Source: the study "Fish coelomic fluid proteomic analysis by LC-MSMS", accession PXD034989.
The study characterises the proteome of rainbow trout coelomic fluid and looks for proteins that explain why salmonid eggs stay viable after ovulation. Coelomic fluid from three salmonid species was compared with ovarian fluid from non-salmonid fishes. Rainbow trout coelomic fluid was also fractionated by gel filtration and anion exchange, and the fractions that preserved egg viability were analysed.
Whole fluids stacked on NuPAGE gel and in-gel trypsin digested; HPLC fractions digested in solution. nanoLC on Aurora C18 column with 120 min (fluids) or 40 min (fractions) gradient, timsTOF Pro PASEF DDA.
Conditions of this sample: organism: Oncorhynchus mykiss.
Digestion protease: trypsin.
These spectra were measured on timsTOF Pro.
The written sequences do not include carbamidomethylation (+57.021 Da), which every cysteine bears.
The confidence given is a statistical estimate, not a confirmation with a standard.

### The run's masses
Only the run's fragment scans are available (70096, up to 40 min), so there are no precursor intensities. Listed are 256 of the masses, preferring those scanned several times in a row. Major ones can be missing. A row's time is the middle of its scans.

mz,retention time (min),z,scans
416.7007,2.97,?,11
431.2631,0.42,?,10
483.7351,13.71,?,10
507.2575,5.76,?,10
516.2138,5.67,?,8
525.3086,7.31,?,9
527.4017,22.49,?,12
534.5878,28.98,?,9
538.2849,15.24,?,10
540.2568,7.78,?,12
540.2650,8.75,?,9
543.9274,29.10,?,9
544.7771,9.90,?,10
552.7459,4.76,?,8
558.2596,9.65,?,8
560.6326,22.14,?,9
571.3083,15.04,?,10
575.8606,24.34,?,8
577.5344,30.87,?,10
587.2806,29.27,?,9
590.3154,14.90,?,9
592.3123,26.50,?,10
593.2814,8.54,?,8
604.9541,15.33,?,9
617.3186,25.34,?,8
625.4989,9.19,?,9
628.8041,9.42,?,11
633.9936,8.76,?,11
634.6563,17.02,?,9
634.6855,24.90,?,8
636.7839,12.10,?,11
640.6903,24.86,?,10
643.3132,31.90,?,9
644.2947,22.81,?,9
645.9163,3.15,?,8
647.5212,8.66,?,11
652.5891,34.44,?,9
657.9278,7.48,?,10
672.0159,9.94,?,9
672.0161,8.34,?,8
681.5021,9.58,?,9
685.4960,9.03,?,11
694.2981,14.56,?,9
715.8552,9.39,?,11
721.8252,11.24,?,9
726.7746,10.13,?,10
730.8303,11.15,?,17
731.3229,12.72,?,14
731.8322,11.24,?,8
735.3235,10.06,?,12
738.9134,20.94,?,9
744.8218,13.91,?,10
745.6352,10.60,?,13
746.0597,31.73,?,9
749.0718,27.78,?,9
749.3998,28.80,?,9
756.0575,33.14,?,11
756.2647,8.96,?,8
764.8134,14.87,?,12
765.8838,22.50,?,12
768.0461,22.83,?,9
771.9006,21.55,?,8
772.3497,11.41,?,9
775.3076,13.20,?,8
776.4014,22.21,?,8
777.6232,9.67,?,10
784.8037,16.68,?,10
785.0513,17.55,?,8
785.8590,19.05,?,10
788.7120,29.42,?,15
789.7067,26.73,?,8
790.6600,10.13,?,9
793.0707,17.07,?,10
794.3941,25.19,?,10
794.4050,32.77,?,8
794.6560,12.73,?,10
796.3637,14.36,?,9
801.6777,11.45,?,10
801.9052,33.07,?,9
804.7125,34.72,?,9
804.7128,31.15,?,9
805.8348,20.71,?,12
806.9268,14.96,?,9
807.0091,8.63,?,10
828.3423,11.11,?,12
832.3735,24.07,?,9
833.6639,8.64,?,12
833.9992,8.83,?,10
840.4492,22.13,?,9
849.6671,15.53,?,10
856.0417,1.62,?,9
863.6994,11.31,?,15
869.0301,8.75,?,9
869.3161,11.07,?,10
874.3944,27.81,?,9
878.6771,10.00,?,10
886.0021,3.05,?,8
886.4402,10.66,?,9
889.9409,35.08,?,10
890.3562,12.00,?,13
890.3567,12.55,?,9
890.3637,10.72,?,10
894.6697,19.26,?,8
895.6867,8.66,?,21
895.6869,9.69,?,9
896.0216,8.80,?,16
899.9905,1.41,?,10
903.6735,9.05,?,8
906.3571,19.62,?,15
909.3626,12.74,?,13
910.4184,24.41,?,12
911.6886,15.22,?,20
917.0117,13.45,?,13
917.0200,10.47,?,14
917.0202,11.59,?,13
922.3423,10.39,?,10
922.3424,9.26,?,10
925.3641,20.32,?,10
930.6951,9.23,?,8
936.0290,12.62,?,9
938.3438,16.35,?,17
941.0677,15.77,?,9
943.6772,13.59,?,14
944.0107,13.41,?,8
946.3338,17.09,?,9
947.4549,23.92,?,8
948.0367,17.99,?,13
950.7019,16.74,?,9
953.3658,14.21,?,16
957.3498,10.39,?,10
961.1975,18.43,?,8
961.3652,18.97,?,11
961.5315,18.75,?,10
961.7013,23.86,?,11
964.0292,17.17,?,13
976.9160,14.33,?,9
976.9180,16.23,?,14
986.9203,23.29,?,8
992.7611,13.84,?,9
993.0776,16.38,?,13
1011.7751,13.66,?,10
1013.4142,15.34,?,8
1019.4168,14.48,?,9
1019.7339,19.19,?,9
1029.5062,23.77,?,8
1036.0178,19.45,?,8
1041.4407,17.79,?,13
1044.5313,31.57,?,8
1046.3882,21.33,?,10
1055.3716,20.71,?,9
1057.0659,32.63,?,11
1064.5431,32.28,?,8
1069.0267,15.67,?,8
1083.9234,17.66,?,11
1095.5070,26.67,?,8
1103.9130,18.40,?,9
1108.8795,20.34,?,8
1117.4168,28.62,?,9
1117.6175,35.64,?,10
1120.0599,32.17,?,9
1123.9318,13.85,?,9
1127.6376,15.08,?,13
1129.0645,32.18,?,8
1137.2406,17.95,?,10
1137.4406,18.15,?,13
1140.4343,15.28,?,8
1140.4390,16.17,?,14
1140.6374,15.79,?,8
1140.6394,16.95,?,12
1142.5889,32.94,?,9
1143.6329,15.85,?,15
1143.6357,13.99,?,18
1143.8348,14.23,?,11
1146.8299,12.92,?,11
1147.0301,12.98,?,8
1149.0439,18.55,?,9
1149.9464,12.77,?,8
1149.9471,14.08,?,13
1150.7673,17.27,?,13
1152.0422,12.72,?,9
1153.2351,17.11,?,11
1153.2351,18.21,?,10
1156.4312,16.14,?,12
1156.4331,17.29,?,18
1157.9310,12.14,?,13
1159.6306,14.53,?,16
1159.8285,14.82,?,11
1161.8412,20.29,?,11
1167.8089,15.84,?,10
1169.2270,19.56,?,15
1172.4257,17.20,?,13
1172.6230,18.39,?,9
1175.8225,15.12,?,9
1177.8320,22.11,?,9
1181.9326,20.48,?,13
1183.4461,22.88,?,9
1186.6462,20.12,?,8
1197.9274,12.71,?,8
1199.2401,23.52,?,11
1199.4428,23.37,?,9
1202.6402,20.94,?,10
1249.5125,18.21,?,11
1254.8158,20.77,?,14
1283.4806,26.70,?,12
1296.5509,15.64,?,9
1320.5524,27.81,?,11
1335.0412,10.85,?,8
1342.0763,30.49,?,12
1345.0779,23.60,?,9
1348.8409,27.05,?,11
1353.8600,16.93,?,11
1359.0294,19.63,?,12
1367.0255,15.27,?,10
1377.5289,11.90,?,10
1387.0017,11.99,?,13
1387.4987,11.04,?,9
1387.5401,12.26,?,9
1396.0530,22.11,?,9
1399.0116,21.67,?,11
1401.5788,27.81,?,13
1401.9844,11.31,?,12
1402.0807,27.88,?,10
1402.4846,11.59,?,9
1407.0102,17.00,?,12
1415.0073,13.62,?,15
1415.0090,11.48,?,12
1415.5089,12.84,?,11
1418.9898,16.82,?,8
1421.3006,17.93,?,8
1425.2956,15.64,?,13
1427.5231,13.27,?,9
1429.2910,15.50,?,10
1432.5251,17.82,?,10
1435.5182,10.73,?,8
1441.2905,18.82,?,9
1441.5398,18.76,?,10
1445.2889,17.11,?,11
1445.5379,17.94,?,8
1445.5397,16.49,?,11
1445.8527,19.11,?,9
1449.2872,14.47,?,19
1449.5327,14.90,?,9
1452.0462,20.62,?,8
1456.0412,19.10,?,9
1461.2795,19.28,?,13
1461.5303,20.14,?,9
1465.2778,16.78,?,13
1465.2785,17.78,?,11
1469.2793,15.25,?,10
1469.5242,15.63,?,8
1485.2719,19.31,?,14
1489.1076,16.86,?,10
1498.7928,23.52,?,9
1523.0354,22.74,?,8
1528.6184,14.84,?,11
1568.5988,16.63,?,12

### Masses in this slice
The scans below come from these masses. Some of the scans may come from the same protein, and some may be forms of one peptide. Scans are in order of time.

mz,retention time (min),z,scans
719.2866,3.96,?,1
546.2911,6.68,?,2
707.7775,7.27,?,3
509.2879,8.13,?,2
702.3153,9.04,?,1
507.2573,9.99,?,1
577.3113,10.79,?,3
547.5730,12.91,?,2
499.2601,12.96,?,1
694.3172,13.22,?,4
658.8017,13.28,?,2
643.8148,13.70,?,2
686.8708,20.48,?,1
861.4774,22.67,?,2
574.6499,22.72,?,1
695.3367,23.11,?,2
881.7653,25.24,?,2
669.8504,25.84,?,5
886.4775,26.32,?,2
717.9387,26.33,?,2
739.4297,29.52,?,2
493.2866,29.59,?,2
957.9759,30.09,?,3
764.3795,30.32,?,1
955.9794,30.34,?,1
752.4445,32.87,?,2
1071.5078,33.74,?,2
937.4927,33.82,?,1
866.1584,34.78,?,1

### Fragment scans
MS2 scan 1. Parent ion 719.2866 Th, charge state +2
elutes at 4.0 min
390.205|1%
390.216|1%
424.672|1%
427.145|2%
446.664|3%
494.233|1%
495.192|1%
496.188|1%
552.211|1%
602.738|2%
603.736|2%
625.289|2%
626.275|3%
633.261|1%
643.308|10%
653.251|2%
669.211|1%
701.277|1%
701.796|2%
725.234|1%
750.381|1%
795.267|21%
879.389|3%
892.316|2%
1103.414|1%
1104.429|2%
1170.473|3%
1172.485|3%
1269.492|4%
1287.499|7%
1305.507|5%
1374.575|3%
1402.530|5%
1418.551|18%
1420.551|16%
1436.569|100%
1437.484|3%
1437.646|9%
Ion assignments: 643.308 is y(6), 795.267 is b(6), 892.316 is b(7) +P, 446.664 is b(7)++, 495.192 is b(8)++ +P, 1103.414 is b(9) +N, 552.211 is b(9)++, 602.738 is b(10)++ +T, 1305.507 is b(11) +T, 653.251 is b(11)++, 625.289 is y(6)-H2O, 626.275 is y(6)-NH3, 1287.499 is b(11)-H2O
Possible identities:
- CHHCEAPPNTTN, 0.99
Source protein: a variant or close relative of Cystatin LXN-type domain-containing protein (A0A8C7VQQ8, Oncorhynchus mykiss)

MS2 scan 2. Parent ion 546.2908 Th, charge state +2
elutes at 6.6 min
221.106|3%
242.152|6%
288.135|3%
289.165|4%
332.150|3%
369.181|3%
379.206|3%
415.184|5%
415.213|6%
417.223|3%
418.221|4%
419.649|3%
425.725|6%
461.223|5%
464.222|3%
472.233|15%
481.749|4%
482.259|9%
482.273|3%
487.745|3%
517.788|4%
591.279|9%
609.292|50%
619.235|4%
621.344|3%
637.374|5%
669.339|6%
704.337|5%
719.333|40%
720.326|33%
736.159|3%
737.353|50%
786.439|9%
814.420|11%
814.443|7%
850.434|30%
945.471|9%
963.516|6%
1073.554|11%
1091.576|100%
Ion assignments: 415.213 is y(3) +HMK, 472.233 is y(4) +G, 609.292 is y(5) +H, 737.353 is y(6) +Q, 369.181 is y(6)++, 850.434 is y(7) +L, 425.725 is y(7)++, 963.516 is y(8) +I, 482.259 is y(8)++, 517.788 is y(9)++ +A, 242.152 is b(3) +GAI, 814.443 is b(8), 945.471 is b(9) +M, 720.326 is y(6)-NH3, 786.439 is a(8), 1091.576 is precursor, 332.150 is internal HGH
Possible identities:
- GAILQHGHMK, 0.99
Source protein: Alpha-2-macroglobulin-like (LOC118936592, A0A8C7WD40, Oncorhynchus mykiss)

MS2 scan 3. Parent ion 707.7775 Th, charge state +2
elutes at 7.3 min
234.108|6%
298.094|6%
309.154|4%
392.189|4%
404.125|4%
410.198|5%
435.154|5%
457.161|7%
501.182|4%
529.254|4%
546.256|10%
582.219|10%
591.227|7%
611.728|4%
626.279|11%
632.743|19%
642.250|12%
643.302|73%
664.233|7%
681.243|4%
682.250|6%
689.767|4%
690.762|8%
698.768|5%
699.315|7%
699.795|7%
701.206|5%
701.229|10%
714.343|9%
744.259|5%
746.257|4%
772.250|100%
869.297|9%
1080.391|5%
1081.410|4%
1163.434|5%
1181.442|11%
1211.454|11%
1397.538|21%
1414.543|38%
Ion assignments: 234.108 is y(2) +TN, 546.256 is y(5) +PNT, 643.302 is y(6) +P, 714.343 is y(7) +A, 298.094 is b(2) +CH, 701.206 is b(5) +NCE, 772.250 is b(6) +A, 869.297 is b(7) +P, 435.154 is b(7)++, 1080.391 is b(9) +PN, 1181.442 is b(10) +T, 591.227 is b(10)++, 626.279 is y(6)-NH3, 1163.434 is b(10)-H2O, 582.219 is b(10)-H2O++, 632.743 is b(11)-H2O++, 698.768 is precursor-H2O++, 1414.543 is precursor, 309.154 is internal PPN, 404.125 is internal NCE
Possible identities:
- CHNCEAPPNTTN, 0.99
Source protein: Cystatin LXN-type domain-containing protein (A0A8C7VQQ8, Oncorhynchus mykiss)

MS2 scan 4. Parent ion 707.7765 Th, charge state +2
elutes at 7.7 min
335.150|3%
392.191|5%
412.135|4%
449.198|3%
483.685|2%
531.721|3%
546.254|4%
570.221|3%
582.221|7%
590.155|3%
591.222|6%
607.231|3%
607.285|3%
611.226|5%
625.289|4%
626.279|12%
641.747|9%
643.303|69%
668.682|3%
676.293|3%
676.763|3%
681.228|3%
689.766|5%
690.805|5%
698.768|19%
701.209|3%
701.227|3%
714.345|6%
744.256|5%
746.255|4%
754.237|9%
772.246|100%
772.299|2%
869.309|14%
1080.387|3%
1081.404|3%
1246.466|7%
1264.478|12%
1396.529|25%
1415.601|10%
The same precursor as scan 3 and at about the same time. Recurring here: that scan's b(5), b(6), b(7), b(9), b(10)++, y(5), y(6) and y(7).
Ion assignments: 335.150 is y(3) +TTN, 449.198 is y(4) +N, 546.254 is y(5) +P, 643.303 is y(6) +P, 714.345 is y(7) +A, 412.135 is b(3) +CHN, 701.209 is b(5) +CE, 772.246 is b(6) +A, 869.309 is b(7) +P, 483.685 is b(8)++ +P, 1080.387 is b(9) +N, 591.222 is b(10)++ +T, 641.747 is b(11)++ +T, 625.289 is y(6)-H2O, 626.279 is y(6)-NH3, 754.237 is b(6)-H2O, 582.221 is b(10)-H2O++, 1264.478 is b(11)-H2O, 744.256 is a(6), 698.768 is precursor-H2O++
Possible identities:
- CHNCEAPPNTTN, 0.99
Source protein: Cystatin LXN-type domain-containing protein (A0A8C7VQQ8, Oncorhynchus mykiss)

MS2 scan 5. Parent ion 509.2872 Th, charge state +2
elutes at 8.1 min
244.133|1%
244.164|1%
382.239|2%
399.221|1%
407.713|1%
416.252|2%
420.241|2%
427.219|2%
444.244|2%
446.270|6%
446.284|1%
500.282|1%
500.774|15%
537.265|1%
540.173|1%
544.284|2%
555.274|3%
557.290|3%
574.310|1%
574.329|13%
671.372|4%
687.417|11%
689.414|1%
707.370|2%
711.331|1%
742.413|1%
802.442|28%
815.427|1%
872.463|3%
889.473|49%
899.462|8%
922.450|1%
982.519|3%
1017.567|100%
Ion assignments: 446.270 is y(4), 574.329 is y(5) +Q, 687.417 is y(6) +L, 802.442 is y(7) +D, 889.473 is y(8) +S, 444.244 is b(4), 671.372 is b(6) +QV, 742.413 is b(7) +A, 427.219 is b(4)-NH3, 555.274 is b(5)-NH3, 416.252 is a(4), 500.282 is precursor-H2O++, 500.774 is precursor-NH3++, 1017.567 is precursor
Possible identities:
- KSDLQVATR, 0.99
Source protein: Serpin domain-containing protein (A0A8C7QH58, Oncorhynchus mykiss)

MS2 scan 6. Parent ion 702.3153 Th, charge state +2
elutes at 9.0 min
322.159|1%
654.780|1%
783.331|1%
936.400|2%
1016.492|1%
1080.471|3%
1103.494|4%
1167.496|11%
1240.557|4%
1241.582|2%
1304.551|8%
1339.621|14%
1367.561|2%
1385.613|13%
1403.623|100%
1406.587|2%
Ion assignments: 322.159 is y(2) +M(+15.99)R, 936.400 is y(8), 1080.471 is y(10) +GS, 1167.496 is y(11) +S, 1304.551 is y(12) +H, 783.331 is b(8), 1103.494 is y(11)-CH4SO, 1240.557 is y(12)-CH4SO, 1403.623 is precursor
Possible identities:
- VHSGSAEDVAEM(+15.99)R, 0.99
Source protein: Cystatin LXN-type domain-containing protein (A0A8C7VQQ8, Oncorhynchus mykiss)

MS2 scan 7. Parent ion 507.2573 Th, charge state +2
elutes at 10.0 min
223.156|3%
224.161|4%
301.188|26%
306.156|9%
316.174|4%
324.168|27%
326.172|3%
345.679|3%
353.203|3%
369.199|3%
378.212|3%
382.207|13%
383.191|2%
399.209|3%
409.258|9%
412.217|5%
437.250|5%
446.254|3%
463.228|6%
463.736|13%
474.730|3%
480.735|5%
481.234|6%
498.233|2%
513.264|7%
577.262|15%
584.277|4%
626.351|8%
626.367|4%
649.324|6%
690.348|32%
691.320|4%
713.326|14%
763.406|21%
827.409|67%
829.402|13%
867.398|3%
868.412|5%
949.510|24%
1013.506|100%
Ion assignments: 301.188 is y(3) +PGK, 577.262 is y(5) +M(+15.99)E, 690.348 is y(6) +I, 345.679 is y(6)++, 827.409 is y(7) +H, 463.736 is y(8)++ +V, 324.168 is b(3) +SVH, 437.250 is b(4) +I, 584.277 is b(5) +M(+15.99), 713.326 is b(6) +E, 867.398 is b(8) +PG, 412.217 is y(4)-H2O, 513.264 is y(5)-CH4SO, 626.351 is y(6)-CH4SO, 763.406 is y(7)-CH4SO, 306.156 is b(3)-H2O, 649.324 is b(6)-CH4SO, 1013.506 is precursor
Possible identities:
- SVHIM(+15.99)EPGK, 0.99
Source protein: Alpha-2-macroglobulin-like (LOC118936592, A0A8C7WD40, Oncorhynchus mykiss)

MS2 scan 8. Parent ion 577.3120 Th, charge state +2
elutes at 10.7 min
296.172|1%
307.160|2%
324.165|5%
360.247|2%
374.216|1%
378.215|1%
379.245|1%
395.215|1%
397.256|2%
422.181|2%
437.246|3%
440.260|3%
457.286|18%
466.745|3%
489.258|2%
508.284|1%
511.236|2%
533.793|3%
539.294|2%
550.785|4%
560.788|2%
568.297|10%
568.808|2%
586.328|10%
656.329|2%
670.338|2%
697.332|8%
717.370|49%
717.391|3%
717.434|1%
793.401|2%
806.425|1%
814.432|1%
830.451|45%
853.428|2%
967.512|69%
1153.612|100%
Against scan 7, this peptide measures about 140.11 Da heavier. Shared peaks include that scan's b(3) and b(4). Moved by the same mass, divided by the ion's charge: scan 7's y(5) to 717.370 (y(6) here), y(6) to 830.451 (y(7) here), y(7) to 967.512 (y(8) here), y(8)++ to 533.793 (y(9)++ here).
Ion assignments: 457.286 is y(4), 586.328 is y(5) +E, 717.370 is y(6) +M, 830.451 is y(7) +I, 967.512 is y(8) +H, 533.793 is y(9)++ +V, 324.165 is b(3) +SVH, 437.246 is b(4) +I, 697.332 is b(6) +ME, 440.260 is y(4)-NH3, 296.172 is a(3), 1153.612 is precursor
Possible identities:
- SVHIMEPGKR, 0.99
Source protein: Alpha-2-macroglobulin-like (LOC118936592, A0A8C7WD40, Oncorhynchus mykiss)

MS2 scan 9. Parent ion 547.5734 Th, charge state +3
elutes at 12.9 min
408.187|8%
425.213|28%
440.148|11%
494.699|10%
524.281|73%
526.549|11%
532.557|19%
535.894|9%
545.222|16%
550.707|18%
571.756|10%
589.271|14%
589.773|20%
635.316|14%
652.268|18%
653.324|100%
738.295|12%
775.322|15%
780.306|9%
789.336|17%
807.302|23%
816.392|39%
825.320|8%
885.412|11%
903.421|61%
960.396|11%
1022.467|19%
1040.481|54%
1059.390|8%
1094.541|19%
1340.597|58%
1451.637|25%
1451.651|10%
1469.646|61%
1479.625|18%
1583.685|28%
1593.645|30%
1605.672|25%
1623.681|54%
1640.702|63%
Ion assignments: 425.213 is y(3) +SYR, 524.281 is y(4) +V, 653.324 is y(5) +E, 816.392 is y(6) +Y, 903.421 is y(7) +S, 1040.481 is y(8) +H, 589.271 is y(9)++ +H, 1340.597 is y(10) +Y, 1469.646 is y(11) +E, 1583.685 is y(12) +N, 738.295 is b(6), 825.320 is b(7) +S, 494.699 is b(8)++ +Y, 652.268 is b(11)++ +EVS, 408.187 is y(3)-NH3, 635.316 is y(5)-H2O, 885.412 is y(7)-H2O, 1022.467 is y(8)-H2O, 1451.637 is y(11)-H2O, 550.707 is b(9)-NH3++, 1640.702 is precursor
Possible identities:
- GNEYHHSYEVSYR, 0.99
Source protein: Alpha-2-macroglobulin-like (LOC118936592, A0A8C7WD40, Oncorhynchus mykiss)

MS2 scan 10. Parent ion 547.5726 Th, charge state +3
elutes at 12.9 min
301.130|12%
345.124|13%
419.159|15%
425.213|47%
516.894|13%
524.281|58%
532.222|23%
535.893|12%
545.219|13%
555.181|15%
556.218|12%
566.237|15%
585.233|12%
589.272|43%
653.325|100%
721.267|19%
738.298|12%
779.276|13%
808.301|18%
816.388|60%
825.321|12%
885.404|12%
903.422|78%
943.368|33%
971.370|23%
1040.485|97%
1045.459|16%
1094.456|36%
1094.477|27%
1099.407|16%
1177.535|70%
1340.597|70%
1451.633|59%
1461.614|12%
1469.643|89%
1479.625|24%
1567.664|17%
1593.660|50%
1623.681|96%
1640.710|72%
The same precursor as scan 9 and at about the same time. Recurring here: that scan's y(4), y(5), y(6), y(7), y(8), y(9)++, y(10) and y(11).
Ion assignments: 425.213 is y(3) +SYR, 524.281 is y(4) +V, 653.325 is y(5) +E, 816.388 is y(6) +Y, 903.422 is y(7) +S, 1040.485 is y(8) +H, 1177.535 is y(9) +H, 589.272 is y(9)++, 1340.597 is y(10) +Y, 1469.643 is y(11) +E, 738.298 is b(6), 825.321 is b(7) +S, 885.404 is y(7)-H2O, 1451.633 is y(11)-H2O, 721.267 is b(6)-NH3, 808.301 is b(7)-NH3, 971.370 is b(8)-NH3, 1640.710 is precursor, 301.130 is internal YH
Possible identities:
- GNEYHHSYEVSYR, 0.99
Source protein: Alpha-2-macroglobulin-like (LOC118936592, A0A8C7WD40, Oncorhynchus mykiss)

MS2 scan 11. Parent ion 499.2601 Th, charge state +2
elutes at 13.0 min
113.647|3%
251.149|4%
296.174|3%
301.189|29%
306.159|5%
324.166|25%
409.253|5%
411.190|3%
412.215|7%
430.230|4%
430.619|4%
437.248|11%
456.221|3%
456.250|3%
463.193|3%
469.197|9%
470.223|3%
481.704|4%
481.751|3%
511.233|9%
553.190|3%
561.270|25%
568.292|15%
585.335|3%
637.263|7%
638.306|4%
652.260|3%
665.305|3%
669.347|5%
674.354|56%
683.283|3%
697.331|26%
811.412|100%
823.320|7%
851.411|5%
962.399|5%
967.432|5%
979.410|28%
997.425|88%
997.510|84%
Against scan 7, the neutral mass is about 15.99 Da lighter. Shared peaks include that scan's b(3), b(4) and y(3). Shifted by that mass: that scan's b(5) to 568.292, b(6) to 697.331, b(8) to 851.411, y(5) to 561.270, y(6) to 674.354.
Ion assignments: 301.189 is y(3) +PGK, 430.230 is y(4) +E, 561.270 is y(5) +M, 674.354 is y(6) +I, 811.412 is y(7) +H, 324.166 is b(3) +SVH, 437.248 is b(4) +I, 568.292 is b(5) +M, 697.331 is b(6) +E, 851.411 is b(8) +PG, 412.215 is y(4)-H2O, 306.159 is b(3)-H2O, 296.174 is a(3), 409.253 is a(4), 997.510 is precursor, 251.149 is internal HI, 511.233 is internal HIME
Possible identities:
- SVHIMEPGK, 0.99
Source protein: Alpha-2-macroglobulin-like (LOC118936592, A0A8C7WD40, Oncorhynchus mykiss)

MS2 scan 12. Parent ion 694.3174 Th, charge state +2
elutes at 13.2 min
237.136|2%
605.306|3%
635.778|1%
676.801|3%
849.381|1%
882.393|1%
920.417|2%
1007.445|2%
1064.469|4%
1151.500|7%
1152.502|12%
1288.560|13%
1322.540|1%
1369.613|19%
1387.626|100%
Against scan 6, the neutral mass is about 16.00 Da lighter. Shifted by that mass: scan 6's y(8) to 920.417, y(10) to 1064.469, y(11) to 1151.500, y(12) to 1288.560.
Ion assignments: 605.306 is y(5), 849.381 is y(7) +ED, 920.417 is y(8) +A, 1007.445 is y(9) +S, 1064.469 is y(10) +G, 1151.500 is y(11) +S, 1288.560 is y(12) +H, 237.136 is b(2) +VH, 882.393 is b(9), 635.778 is y(12)-H2O++, 1387.626 is precursor
Possible identities:
- VHSGSAEDVAEMR, 0.99
Source protein: Cystatin LXN-type domain-containing protein (A0A8C7VQQ8, Oncorhynchus mykiss)

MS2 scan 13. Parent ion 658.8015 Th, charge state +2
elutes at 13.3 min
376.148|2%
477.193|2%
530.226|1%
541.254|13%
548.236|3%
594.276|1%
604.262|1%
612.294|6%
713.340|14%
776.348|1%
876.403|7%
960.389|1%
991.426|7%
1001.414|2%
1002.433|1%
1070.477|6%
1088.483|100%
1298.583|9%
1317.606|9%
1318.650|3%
Ion assignments: 541.254 is y(4), 612.294 is y(5) +A, 713.340 is y(6) +T, 876.403 is y(7) +Y, 991.426 is y(8) +D, 1088.483 is y(9) +P, 594.276 is y(10)++ +V, 604.262 is b(5), 776.348 is b(7) +TA, 1070.477 is y(9)-H2O, 376.148 is internal PDY, 548.236 is internal PDYTA
Possible identities:
- EVPDYTAPCHK, 0.99
Source protein: a variant or close relative of Alpha-2-macroglobulin-like (LOC118936592, A0A8C7WD40, Oncorhynchus mykiss)

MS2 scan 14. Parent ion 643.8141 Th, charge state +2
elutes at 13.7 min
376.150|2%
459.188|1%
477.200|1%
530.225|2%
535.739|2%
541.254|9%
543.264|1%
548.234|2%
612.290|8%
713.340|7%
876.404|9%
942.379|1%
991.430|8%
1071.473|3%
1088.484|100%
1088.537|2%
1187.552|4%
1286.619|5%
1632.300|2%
Ion assignments: 541.254 is y(4), 612.290 is y(5) +A, 713.340 is y(6) +T, 876.404 is y(7) +Y, 991.430 is y(8) +D, 1088.484 is y(9) +P, 1187.552 is y(10) +V, 535.739 is y(9)-H2O++, 1286.619 is precursor, 376.150 is internal PDY, 477.200 is internal PDYT, 548.234 is internal PDYTA
Possible identities:
- VVPDYTAPCHK, 0.99
Source protein: Alpha-2-macroglobulin-like (LOC118936592, A0A8C7WD40, Oncorhynchus mykiss)

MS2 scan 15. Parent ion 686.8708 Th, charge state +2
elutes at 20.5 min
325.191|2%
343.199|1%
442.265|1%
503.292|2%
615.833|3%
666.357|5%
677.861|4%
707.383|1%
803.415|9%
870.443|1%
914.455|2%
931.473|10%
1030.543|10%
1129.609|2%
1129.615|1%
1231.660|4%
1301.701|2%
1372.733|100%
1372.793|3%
Ion assignments: 503.292 is y(4), 666.357 is y(5) +Y, 803.415 is y(6) +H, 931.473 is y(7) +Q, 1030.543 is y(8) +V, 1129.609 is y(9) +V, 615.833 is y(10)++ +T, 1301.701 is y(11) +A, 343.199 is b(4), 442.265 is b(5) +V, 707.383 is b(7) +QH, 870.443 is b(8) +Y, 914.455 is y(7)-NH3, 677.861 is precursor-H2O++, 1372.733 is precursor
Possible identities:
- AATVVQHYLNTR, 0.99
Source protein: Cystatin LXN-type domain-containing protein (A0A8C7VQQ8, Oncorhynchus mykiss)

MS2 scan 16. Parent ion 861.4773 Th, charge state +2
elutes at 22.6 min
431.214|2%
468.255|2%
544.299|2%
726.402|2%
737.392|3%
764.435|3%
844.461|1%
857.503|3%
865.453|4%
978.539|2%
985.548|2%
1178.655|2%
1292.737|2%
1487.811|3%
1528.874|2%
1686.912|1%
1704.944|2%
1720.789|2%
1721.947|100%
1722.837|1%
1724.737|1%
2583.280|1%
Ion assignments: 468.255 is y(4), 737.392 is y(7) +PTA, 865.453 is y(8) +Q, 978.539 is y(9) +I, 1178.655 is y(11) +SL, 764.435 is y(14)++ +HVL, 431.214 is b(4), 544.299 is b(5) +L, 857.503 is b(8) +SLI, 985.548 is b(9) +Q, 726.402 is b(7)-H2O, 1721.947 is precursor
Possible identities:
- GHHVLSLIQPTAPHSK, 0.90
Source protein: Alpha-2-macroglobulin-like (LOC118936592, A0A8C7WD40, Oncorhynchus mykiss)

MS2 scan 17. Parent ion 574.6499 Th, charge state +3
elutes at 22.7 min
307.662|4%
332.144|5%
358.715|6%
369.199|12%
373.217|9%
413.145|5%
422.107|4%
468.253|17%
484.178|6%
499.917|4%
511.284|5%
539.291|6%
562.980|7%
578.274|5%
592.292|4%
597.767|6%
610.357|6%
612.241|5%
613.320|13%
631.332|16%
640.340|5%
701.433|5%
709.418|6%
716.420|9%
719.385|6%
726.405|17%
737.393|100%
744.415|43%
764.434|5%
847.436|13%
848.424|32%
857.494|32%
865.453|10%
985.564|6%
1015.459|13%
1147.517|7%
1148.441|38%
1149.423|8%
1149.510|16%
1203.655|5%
The same neutral mass as scan 16, in a different charge state and at about the same time. Shared peaks include that scan's b(8), b(9), y(4), y(7), y(8) and y(14)++.
Ion assignments: 468.253 is y(4), 539.291 is y(5) +A, 640.340 is y(6) +T, 737.393 is y(7) +P, 369.199 is y(7)++, 865.453 is y(8) +Q, 764.434 is y(14)++, 332.144 is b(3) +GHH, 631.332 is b(6) +VLS, 744.415 is b(7) +L, 857.494 is b(8) +I, 985.564 is b(9) +Q, 719.385 is y(7)-H2O, 847.436 is y(8)-H2O, 848.424 is y(8)-NH3, 613.320 is b(6)-H2O, 726.405 is b(7)-H2O, 716.420 is a(7)
Possible identities:
- GHHVLSLIQPTAPHSK, 0.90
Source protein: Alpha-2-macroglobulin-like (LOC118936592, A0A8C7WD40, Oncorhynchus mykiss)

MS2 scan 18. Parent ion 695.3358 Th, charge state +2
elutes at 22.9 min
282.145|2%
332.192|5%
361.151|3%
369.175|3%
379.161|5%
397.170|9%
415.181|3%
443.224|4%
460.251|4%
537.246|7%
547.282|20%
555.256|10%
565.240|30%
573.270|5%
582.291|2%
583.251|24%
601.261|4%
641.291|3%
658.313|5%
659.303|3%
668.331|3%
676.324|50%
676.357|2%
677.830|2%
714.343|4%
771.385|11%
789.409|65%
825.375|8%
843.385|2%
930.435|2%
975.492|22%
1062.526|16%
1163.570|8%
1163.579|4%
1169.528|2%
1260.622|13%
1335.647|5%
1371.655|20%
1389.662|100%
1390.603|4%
Ion assignments: 332.192 is y(3) +QGK, 460.251 is y(4) +Q, 547.282 is y(5) +S, 676.324 is y(6) +E, 789.409 is y(7) +L, 975.492 is y(8) +W, 1062.526 is y(9) +S, 1163.570 is y(10) +T, 582.291 is y(10)++, 1260.622 is y(11) +P, 415.181 is b(4), 601.261 is b(5) +W, 714.343 is b(6) +L, 843.385 is b(7) +E, 443.224 is y(4)-NH3, 658.313 is y(6)-H2O, 659.303 is y(6)-NH3, 397.170 is b(4)-H2O, 583.251 is b(5)-H2O, 825.375 is b(7)-H2O, 573.270 is a(5), 1389.662 is precursor
Possible identities:
- EPTSWLESQQGK, 0.99
Source protein: a variant or close relative of Alpha-2-macroglobulin-like (LOC118936592, A0A8C7WD40, Oncorhynchus mykiss)

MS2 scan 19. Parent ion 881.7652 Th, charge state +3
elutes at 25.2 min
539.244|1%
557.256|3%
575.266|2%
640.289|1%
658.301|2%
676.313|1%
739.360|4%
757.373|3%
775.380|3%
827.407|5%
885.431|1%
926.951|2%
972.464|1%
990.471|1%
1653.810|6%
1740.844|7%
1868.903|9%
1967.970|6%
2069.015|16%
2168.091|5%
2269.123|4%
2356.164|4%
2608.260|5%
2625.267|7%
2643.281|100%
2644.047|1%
Ion assignments: 1653.810 is y(15), 827.407 is y(15)++, 1740.844 is y(16) +S, 1868.903 is y(17) +Q, 1967.970 is y(18) +V, 2069.015 is y(19) +T, 2168.091 is y(20) +V, 2356.164 is y(22) +ST, 575.266 is b(6), 676.313 is b(7) +T, 775.380 is b(8) +V, 990.471 is b(10) +QS, 557.256 is b(6)-H2O, 658.301 is b(7)-H2O, 757.373 is b(8)-H2O, 885.431 is b(9)-H2O, 972.464 is b(10)-H2O, 2643.281 is precursor
Possible identities:
- EGTSTVTVQSPSGGQHLFNVNQNNK, 0.90
Source protein: Alpha-2-macroglobulin-like (LOC118936592, A0A8C7WD40, Oncorhynchus mykiss)

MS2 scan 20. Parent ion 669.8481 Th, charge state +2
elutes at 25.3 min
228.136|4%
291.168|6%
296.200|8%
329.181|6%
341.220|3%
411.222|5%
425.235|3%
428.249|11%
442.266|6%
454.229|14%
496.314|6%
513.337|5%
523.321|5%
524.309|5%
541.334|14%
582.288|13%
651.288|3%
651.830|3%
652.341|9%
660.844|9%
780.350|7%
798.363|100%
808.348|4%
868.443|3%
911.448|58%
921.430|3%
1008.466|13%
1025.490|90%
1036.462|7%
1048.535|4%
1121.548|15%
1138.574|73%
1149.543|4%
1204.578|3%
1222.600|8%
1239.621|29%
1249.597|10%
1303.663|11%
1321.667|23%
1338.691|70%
Ion assignments: 291.168 is y(3) +SGK, 454.229 is y(4) +Y, 582.288 is y(5) +Q, 798.363 is y(7) +ES, 911.448 is y(8) +L, 1025.490 is y(9) +N, 1138.574 is y(10) +L, 1239.621 is y(11) +T, 428.249 is b(4), 541.334 is b(5) +L, 1048.535 is b(9), 780.350 is y(7)-H2O, 1008.466 is y(9)-NH3, 1121.548 is y(10)-NH3, 1222.600 is y(11)-NH3, 296.200 is b(3)-H2O, 411.222 is b(4)-NH3, 523.321 is b(5)-H2O, 524.309 is b(5)-NH3, 868.443 is b(8)-NH3, 513.337 is a(5), 660.844 is precursor-H2O++, 1338.691 is precursor, 228.136 is internal LN, 329.181 is internal TLN, 341.220 is internal LNL, 442.266 is internal TLNL
Possible identities:
- VTLNLESQYSGK, 0.99
Source protein: Alpha-2-macroglobulin-like (LOC118936592, A0A8C7WD40, Oncorhynchus mykiss)

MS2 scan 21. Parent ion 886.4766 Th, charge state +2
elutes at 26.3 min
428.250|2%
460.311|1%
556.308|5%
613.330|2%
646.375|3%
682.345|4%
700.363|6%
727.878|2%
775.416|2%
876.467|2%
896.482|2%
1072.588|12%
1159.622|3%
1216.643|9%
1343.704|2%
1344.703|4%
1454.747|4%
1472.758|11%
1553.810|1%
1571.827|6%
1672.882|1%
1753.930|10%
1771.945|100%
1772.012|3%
Ion assignments: 460.311 is y(4), 646.375 is y(6) +GE, 775.416 is y(7) +E, 876.467 is y(8) +T, 1072.588 is y(10) +PV, 1159.622 is y(11) +S, 1216.643 is y(12) +G, 1344.703 is y(13) +Q, 1472.758 is y(14) +Q, 1571.827 is y(15) +V, 1672.882 is y(16) +T, 428.250 is b(4), 556.308 is b(5) +Q, 613.330 is b(6) +G, 700.363 is b(7) +S, 896.482 is b(9) +PV, 1454.747 is y(14)-H2O, 727.878 is y(14)-H2O++, 1553.810 is y(15)-H2O, 682.345 is b(7)-H2O, 1771.945 is precursor
Possible identities:
- VTVQQGSPVTEGEVTLK, 0.99
Source protein: Alpha-2-macroglobulin-like (LOC118936592, A0A8C7WD40, Oncorhynchus mykiss)

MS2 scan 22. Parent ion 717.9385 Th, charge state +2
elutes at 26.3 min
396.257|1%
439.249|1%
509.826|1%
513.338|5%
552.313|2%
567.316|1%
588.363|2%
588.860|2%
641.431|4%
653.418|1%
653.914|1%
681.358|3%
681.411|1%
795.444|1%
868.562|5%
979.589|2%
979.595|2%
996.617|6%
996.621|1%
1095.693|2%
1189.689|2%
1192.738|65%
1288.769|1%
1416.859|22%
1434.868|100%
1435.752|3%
Ion assignments: 513.338 is y(5), 641.431 is y(6) +K, 868.562 is y(8) +NL, 996.621 is y(9) +Q, 1095.693 is y(10) +V, 1192.738 is y(11) +P, 653.418 is y(12)++ +L, 439.249 is b(4), 567.316 is b(5) +Q, 681.358 is b(6) +N, 1189.689 is b(11), 1288.769 is b(12) +V, 979.595 is y(9)-NH3, 588.363 is y(11)-NH3++, 1434.868 is precursor, 552.313 is internal PVQNL, 588.860 is y(11)-NH3++ 13C
Possible identities:
- ELPVQNLKPAVVK, 0.99
Source protein: Alpha-2-macroglobulin-like (LOC118936592, A0A8C7WD40, Oncorhynchus mykiss)

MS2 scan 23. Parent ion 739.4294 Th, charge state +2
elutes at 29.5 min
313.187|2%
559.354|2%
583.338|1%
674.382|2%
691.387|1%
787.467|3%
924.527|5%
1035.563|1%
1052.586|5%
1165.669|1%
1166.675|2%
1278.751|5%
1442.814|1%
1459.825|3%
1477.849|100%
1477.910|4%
Ion assignments: 559.354 is y(5), 674.382 is y(6) +D, 787.467 is y(7) +L, 924.527 is y(8) +H, 1052.586 is y(9) +Q, 1165.669 is y(10) +L, 583.338 is y(10)++, 1278.751 is y(11) +L, 313.187 is b(3) +AQL, 691.387 is b(6) +LQH, 1035.563 is y(9)-NH3, 1477.849 is precursor
Possible identities:
- AQLLQHLDTVAIR, 0.99
Source protein: Alpha-2-macroglobulin-like (LOC118936592, A0A8C7WD40, Oncorhynchus mykiss)

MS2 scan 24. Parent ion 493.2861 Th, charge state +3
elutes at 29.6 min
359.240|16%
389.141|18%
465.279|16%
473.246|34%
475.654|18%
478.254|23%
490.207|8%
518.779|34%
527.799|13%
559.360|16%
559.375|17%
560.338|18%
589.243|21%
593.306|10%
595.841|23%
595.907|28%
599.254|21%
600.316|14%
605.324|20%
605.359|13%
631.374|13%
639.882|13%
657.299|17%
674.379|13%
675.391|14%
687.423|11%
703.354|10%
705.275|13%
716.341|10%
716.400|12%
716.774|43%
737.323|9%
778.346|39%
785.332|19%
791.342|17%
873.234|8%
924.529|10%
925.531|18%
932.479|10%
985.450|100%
The same neutral mass as scan 23, at another charge and at about the same time. Shared peaks include scan 23's y(5), y(6) and y(8).
Ion assignments: 359.240 is y(3) +AIR, 559.360 is y(5) +TV, 674.379 is y(6) +D, 924.529 is y(8) +HL, 639.882 is y(11)++ +LLQ, 595.841 is b(11)++, 631.374 is y(11)-NH3++
Possible identities:
- AQLLQHLDTVAIR, 0.90
Source protein: Alpha-2-macroglobulin-like (LOC118936592, A0A8C7WD40, Oncorhynchus mykiss)

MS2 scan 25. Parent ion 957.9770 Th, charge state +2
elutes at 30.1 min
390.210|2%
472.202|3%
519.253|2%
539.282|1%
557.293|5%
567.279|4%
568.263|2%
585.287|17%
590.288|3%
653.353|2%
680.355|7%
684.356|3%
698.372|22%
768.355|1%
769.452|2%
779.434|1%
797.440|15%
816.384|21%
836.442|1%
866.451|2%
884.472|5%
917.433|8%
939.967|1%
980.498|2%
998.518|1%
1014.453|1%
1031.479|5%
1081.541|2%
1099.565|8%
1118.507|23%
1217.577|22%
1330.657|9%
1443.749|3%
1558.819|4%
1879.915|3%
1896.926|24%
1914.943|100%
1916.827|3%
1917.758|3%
Ion assignments: 390.210 is y(3) +NTR, 519.253 is y(4) +E, 590.288 is y(5) +A, 816.384 is y(7) +PE, 917.433 is y(8) +T, 1031.479 is y(9) +N, 1118.507 is y(10) +S, 1217.577 is y(11) +V, 1330.657 is y(12) +I, 1443.749 is y(13) +L, 472.202 is b(4), 585.287 is b(5) +L, 698.372 is b(6) +I, 797.440 is b(7) +V, 884.472 is b(8) +S, 998.518 is b(9) +N, 1099.565 is b(10) +T, 1014.453 is y(9)-NH3, 567.279 is b(5)-H2O, 568.263 is b(5)-NH3, 680.355 is b(6)-H2O, 779.434 is b(7)-H2O, 980.498 is b(9)-H2O, 557.293 is a(5), 1914.943 is precursor
Possible identities:
- EDINLIVSNTPEAENTR, 0.99
Source protein: Alpha-2-macroglobulin-like (LOC118936592, A0A8C7WD40, Oncorhynchus mykiss)

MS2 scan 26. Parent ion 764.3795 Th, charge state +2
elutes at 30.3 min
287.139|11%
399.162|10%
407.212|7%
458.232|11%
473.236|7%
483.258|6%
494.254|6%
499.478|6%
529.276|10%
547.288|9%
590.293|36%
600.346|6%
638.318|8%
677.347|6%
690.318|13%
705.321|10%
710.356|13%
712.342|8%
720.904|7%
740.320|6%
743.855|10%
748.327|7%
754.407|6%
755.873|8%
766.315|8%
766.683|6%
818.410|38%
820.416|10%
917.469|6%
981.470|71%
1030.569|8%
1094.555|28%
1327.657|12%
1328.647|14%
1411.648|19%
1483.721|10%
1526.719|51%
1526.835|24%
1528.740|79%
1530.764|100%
Ion assignments: 590.293 is y(5), 705.321 is y(6) +D, 818.410 is y(7) +I, 981.470 is y(8) +Y, 1094.555 is y(9) +I, 1328.647 is y(11) +SF, 287.139 is b(3) +AQS, 547.288 is b(5) +FI, 710.356 is b(6) +Y, 754.407 is y(7)-CH4SO, 917.469 is y(8)-CH4SO, 529.276 is b(5)-H2O, 755.873 is precursor-NH3++
Possible identities:
- AQSFIYIDPAQM(+15.99)K, 0.99
Source protein: a variant or close relative of Alpha-2-macroglobulin-like (LOC118936592, A0A8C7WD40, Oncorhynchus mykiss)

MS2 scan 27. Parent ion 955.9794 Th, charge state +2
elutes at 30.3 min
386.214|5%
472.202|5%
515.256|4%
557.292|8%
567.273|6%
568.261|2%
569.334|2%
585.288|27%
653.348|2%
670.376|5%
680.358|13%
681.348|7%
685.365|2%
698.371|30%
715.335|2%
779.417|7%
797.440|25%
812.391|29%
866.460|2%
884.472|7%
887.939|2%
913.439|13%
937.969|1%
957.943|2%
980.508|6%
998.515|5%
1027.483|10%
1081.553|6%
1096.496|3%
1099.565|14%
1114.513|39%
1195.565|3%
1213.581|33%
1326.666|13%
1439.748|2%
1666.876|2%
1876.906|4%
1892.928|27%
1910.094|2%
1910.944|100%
Ion assignments: 386.214 is y(3) +NPR, 515.256 is y(4) +E, 715.335 is y(6) +EA, 812.391 is y(7) +P, 913.439 is y(8) +T, 1027.483 is y(9) +N, 1114.513 is y(10) +S, 1213.581 is y(11) +V, 1326.666 is y(12) +I, 1439.748 is y(13) +L, 1666.876 is y(15) +IN, 472.202 is b(4), 585.288 is b(5) +L, 698.371 is b(6) +I, 797.440 is b(7) +V, 884.472 is b(8) +S, 998.515 is b(9) +N, 1099.565 is b(10) +T, 1096.496 is y(10)-H2O, 1195.565 is y(11)-H2O, 567.273 is b(5)-H2O, 568.261 is b(5)-NH3, 680.358 is b(6)-H2O, 681.348 is b(6)-NH3, 866.460 is b(8)-H2O, 980.508 is b(9)-H2O, 1081.553 is b(10)-H2O, 557.292 is a(5), 670.376 is a(6), 1910.944 is precursor
Possible identities:
- EDINLIVSNTPEAENPR, 0.99
Source protein: a variant or close relative of Alpha-2-macroglobulin-like (LOC118936592, A0A8C7WD40, Oncorhynchus mykiss)

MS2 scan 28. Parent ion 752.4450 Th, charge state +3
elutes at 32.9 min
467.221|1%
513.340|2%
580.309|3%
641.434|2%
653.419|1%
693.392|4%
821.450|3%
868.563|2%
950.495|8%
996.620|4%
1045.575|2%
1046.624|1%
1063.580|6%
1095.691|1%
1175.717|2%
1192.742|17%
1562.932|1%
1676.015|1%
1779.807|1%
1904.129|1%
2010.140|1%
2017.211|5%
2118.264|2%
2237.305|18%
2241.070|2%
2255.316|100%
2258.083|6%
Compared with scan 22, the neutral mass is about 820.45 Da heavier. The peaks in common include that scan's y(5), y(6), y(8), y(9), y(10), y(11) and y(12)++. Shifted by that mass: that scan's b(11) to 2010.140 (b(18) here).
Ion assignments: 513.340 is y(5), 641.434 is y(6) +K, 868.563 is y(8) +NL, 996.620 is y(9) +Q, 1095.691 is y(10) +V, 1192.742 is y(11) +P, 653.419 is y(12)++ +L, 1562.932 is y(14) +QE, 1676.015 is y(15) +I, 1904.129 is y(17) +DI, 2017.211 is y(18) +L, 2118.264 is y(19) +T, 467.221 is b(4), 580.309 is b(5) +I, 693.392 is b(6) +I, 821.450 is b(7) +Q, 950.495 is b(8) +E, 1063.580 is b(9) +L, 2010.140 is b(18), 1175.717 is y(11)-NH3, 1045.575 is b(9)-H2O, 2255.316 is precursor
Possible identities:
- HTLDIIQELPVQNLKPAVVK, 0.99
Source protein: a variant or close relative of Alpha-2-macroglobulin-like (LOC118936592, A0A8C7WD40, Oncorhynchus mykiss)

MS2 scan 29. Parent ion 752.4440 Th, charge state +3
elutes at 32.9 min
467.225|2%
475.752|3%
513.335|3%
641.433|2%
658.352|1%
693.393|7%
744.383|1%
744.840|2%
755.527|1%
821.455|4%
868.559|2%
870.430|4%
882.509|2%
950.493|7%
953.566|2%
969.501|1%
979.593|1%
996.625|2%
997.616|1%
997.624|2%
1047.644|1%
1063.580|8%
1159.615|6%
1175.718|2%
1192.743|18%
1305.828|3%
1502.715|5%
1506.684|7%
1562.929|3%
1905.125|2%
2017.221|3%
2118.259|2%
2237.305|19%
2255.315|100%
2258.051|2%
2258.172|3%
Same precursor as scan 28 and at about the same time. The peaks in common include that scan's y(5), y(6), y(8), y(9), y(11), y(14), y(18) and y(19).
Ion assignments: 513.335 is y(5), 641.433 is y(6) +K, 868.559 is y(8) +NL, 996.625 is y(9) +Q, 1192.743 is y(11) +PV, 1305.828 is y(12) +L, 1562.929 is y(14) +QE, 2017.221 is y(18), 2118.259 is y(19) +T, 467.225 is b(4), 693.393 is b(6) +II, 821.455 is b(7) +Q, 950.493 is b(8) +E, 475.752 is b(8)++, 1063.580 is b(9) +L, 979.593 is y(9)-NH3, 1175.718 is y(11)-NH3, 2255.315 is precursor, 997.624 is y(9) 13C
Possible identities:
- HTLDIIQELPVQNLKPAVVK, 0.99
Source protein: a variant or close relative of Alpha-2-macroglobulin-like (LOC118936592, A0A8C7WD40, Oncorhynchus mykiss)

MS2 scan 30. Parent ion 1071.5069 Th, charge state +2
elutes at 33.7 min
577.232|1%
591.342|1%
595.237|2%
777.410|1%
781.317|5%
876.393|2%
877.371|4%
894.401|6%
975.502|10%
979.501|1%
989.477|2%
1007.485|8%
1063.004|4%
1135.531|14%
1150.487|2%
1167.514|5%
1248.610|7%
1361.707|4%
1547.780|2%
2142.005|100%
Ion assignments: 591.342 is y(5), 975.502 is y(9), 1135.531 is y(10) +C, 1248.610 is y(11) +L, 1361.707 is y(12) +L, 1547.780 is y(13) +W, 595.237 is b(5), 781.317 is b(6) +W, 894.401 is b(7) +L, 1007.485 is b(8) +L, 1167.514 is b(9) +C, 577.232 is b(5)-H2O, 876.393 is b(7)-H2O, 877.371 is b(7)-NH3, 989.477 is b(8)-H2O, 1150.487 is b(9)-NH3, 1063.004 is precursor-NH3++, 2142.005 is precursor
Possible identities:
- TDTYNWLLCPTGETLTEK, 0.90
Source protein: Alpha-2-macroglobulin-like (LOC118936592, A0A8C7WD40, Oncorhynchus mykiss)

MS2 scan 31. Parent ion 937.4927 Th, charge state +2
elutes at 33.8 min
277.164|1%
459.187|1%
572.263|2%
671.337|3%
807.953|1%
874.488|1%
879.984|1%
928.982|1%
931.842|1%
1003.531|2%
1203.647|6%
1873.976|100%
Ion assignments: 874.488 is y(7), 1003.531 is y(8) +E, 1203.647 is y(10) +TV, 807.953 is y(14)++, 879.984 is y(16)++ +SG, 459.187 is b(5), 572.263 is b(6) +L, 671.337 is b(7) +V, 928.982 is precursor-NH3++, 1873.976 is precursor
Possible identities:
- DSGQALVTVEEILKDEK, 0.90
Source protein: WAP, follistatin/kazal, immunoglobulin, kunitz and netrin domain containing 2b (LOC110498871, A0A8C7QVZ5, Oncorhynchus mykiss)

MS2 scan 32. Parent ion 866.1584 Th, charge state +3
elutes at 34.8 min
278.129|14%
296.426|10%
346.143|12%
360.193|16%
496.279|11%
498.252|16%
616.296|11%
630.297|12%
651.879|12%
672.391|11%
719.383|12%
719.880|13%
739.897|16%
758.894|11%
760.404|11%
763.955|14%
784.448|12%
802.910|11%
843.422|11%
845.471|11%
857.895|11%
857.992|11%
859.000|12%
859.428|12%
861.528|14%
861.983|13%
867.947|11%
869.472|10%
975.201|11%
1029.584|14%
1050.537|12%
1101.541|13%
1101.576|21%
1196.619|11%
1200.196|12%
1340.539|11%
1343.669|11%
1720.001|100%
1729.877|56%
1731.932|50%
Ion assignments: 1720.001 is y(15)
Possible identities:
- VTDFLTSLPPNLLLMLINAVHFK, 0.60
Source protein: Serpin domain-containing protein (A0A8C7QH58, Oncorhynchus mykiss), if the peptide is right

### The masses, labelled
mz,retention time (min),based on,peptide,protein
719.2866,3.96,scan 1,CHHCEAPPNTTN,a variant or close relative of Cystatin LXN-type domain-containing protein (A0A8C7VQQ8)
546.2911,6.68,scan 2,GAILQHGHMK,Alpha-2-macroglobulin-like (A0A8C7WD40)
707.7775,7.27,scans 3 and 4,CHNCEAPPNTTN,Cystatin LXN-type domain-containing protein (A0A8C7VQQ8)
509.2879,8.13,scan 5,KSDLQVATR,Serpin domain-containing protein (A0A8C7QH58)
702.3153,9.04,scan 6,VHSGSAEDVAEM(+15.99)R,Cystatin LXN-type domain-containing protein (A0A8C7VQQ8)
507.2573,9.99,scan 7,SVHIM(+15.99)EPGK,Alpha-2-macroglobulin-like (A0A8C7WD40)
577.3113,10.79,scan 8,SVHIMEPGKR,Alpha-2-macroglobulin-like (A0A8C7WD40)
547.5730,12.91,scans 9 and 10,GNEYHHSYEVSYR,Alpha-2-macroglobulin-like (A0A8C7WD40)
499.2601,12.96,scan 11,SVHIMEPGK,Alpha-2-macroglobulin-like (A0A8C7WD40)
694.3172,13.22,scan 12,VHSGSAEDVAEMR,Cystatin LXN-type domain-containing protein (A0A8C7VQQ8)
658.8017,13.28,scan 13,EVPDYTAPCHK,a variant or close relative of Alpha-2-macroglobulin-like (A0A8C7WD40)
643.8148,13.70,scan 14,VVPDYTAPCHK,Alpha-2-macroglobulin-like (A0A8C7WD40)
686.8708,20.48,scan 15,AATVVQHYLNTR,Cystatin LXN-type domain-containing protein (A0A8C7VQQ8)
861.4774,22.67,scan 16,GHHVLSLIQPTAPHSK,Alpha-2-macroglobulin-like (A0A8C7WD40)
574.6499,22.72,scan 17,GHHVLSLIQPTAPHSK,Alpha-2-macroglobulin-like (A0A8C7WD40)
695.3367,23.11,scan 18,EPTSWLESQQGK,a variant or close relative of Alpha-2-macroglobulin-like (A0A8C7WD40)
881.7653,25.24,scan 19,EGTSTVTVQSPSGGQHLFNVNQNNK,Alpha-2-macroglobulin-like (A0A8C7WD40)
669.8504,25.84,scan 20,VTLNLESQYSGK,Alpha-2-macroglobulin-like (A0A8C7WD40)
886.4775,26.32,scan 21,VTVQQGSPVTEGEVTLK,Alpha-2-macroglobulin-like (A0A8C7WD40)
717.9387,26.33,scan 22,ELPVQNLKPAVVK,Alpha-2-macroglobulin-like (A0A8C7WD40)
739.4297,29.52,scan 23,AQLLQHLDTVAIR,Alpha-2-macroglobulin-like (A0A8C7WD40)
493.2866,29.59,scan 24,AQLLQHLDTVAIR,Alpha-2-macroglobulin-like (A0A8C7WD40)
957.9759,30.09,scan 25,EDINLIVSNTPEAENTR,Alpha-2-macroglobulin-like (A0A8C7WD40)
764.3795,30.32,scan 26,AQSFIYIDPAQM(+15.99)K,a variant or close relative of Alpha-2-macroglobulin-like (A0A8C7WD40)
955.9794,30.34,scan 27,EDINLIVSNTPEAENPR,a variant or close relative of Alpha-2-macroglobulin-like (A0A8C7WD40)
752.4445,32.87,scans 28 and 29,HTLDIIQELPVQNLKPAVVK,a variant or close relative of Alpha-2-macroglobulin-like (A0A8C7WD40)
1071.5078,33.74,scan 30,TDTYNWLLCPTGETLTEK,Alpha-2-macroglobulin-like (A0A8C7WD40)
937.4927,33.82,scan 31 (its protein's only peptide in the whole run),DSGQALVTVEEILKDEK,"WAP, follistatin/kazal, immunoglobulin, kunitz and netrin domain containing 2b (A0A8C7QVZ5) (rests on one peptide)"
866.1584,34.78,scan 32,VTDFLTSLPPNLLLMLINAVHFK (uncertain),"Serpin domain-containing protein (A0A8C7QH58), if the peptide is right"

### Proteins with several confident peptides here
- Scans 1, 3, 4, 6, 12 and 15: 4 peptides of Cystatin LXN-type domain-containing protein (A0A8C7VQQ8, Oncorhynchus mykiss) or of its close relatives.
- Scans 2, 7, 8, 9, 10, 11, 13, 14, 16, 17, 18, 19, 20, 21, 22, 23, 24, 25, 26, 27, 28, 29 and 30: 18 peptides of Alpha-2-macroglobulin-like (LOC118936592, A0A8C7WD40, Oncorhynchus mykiss) or of its close relatives.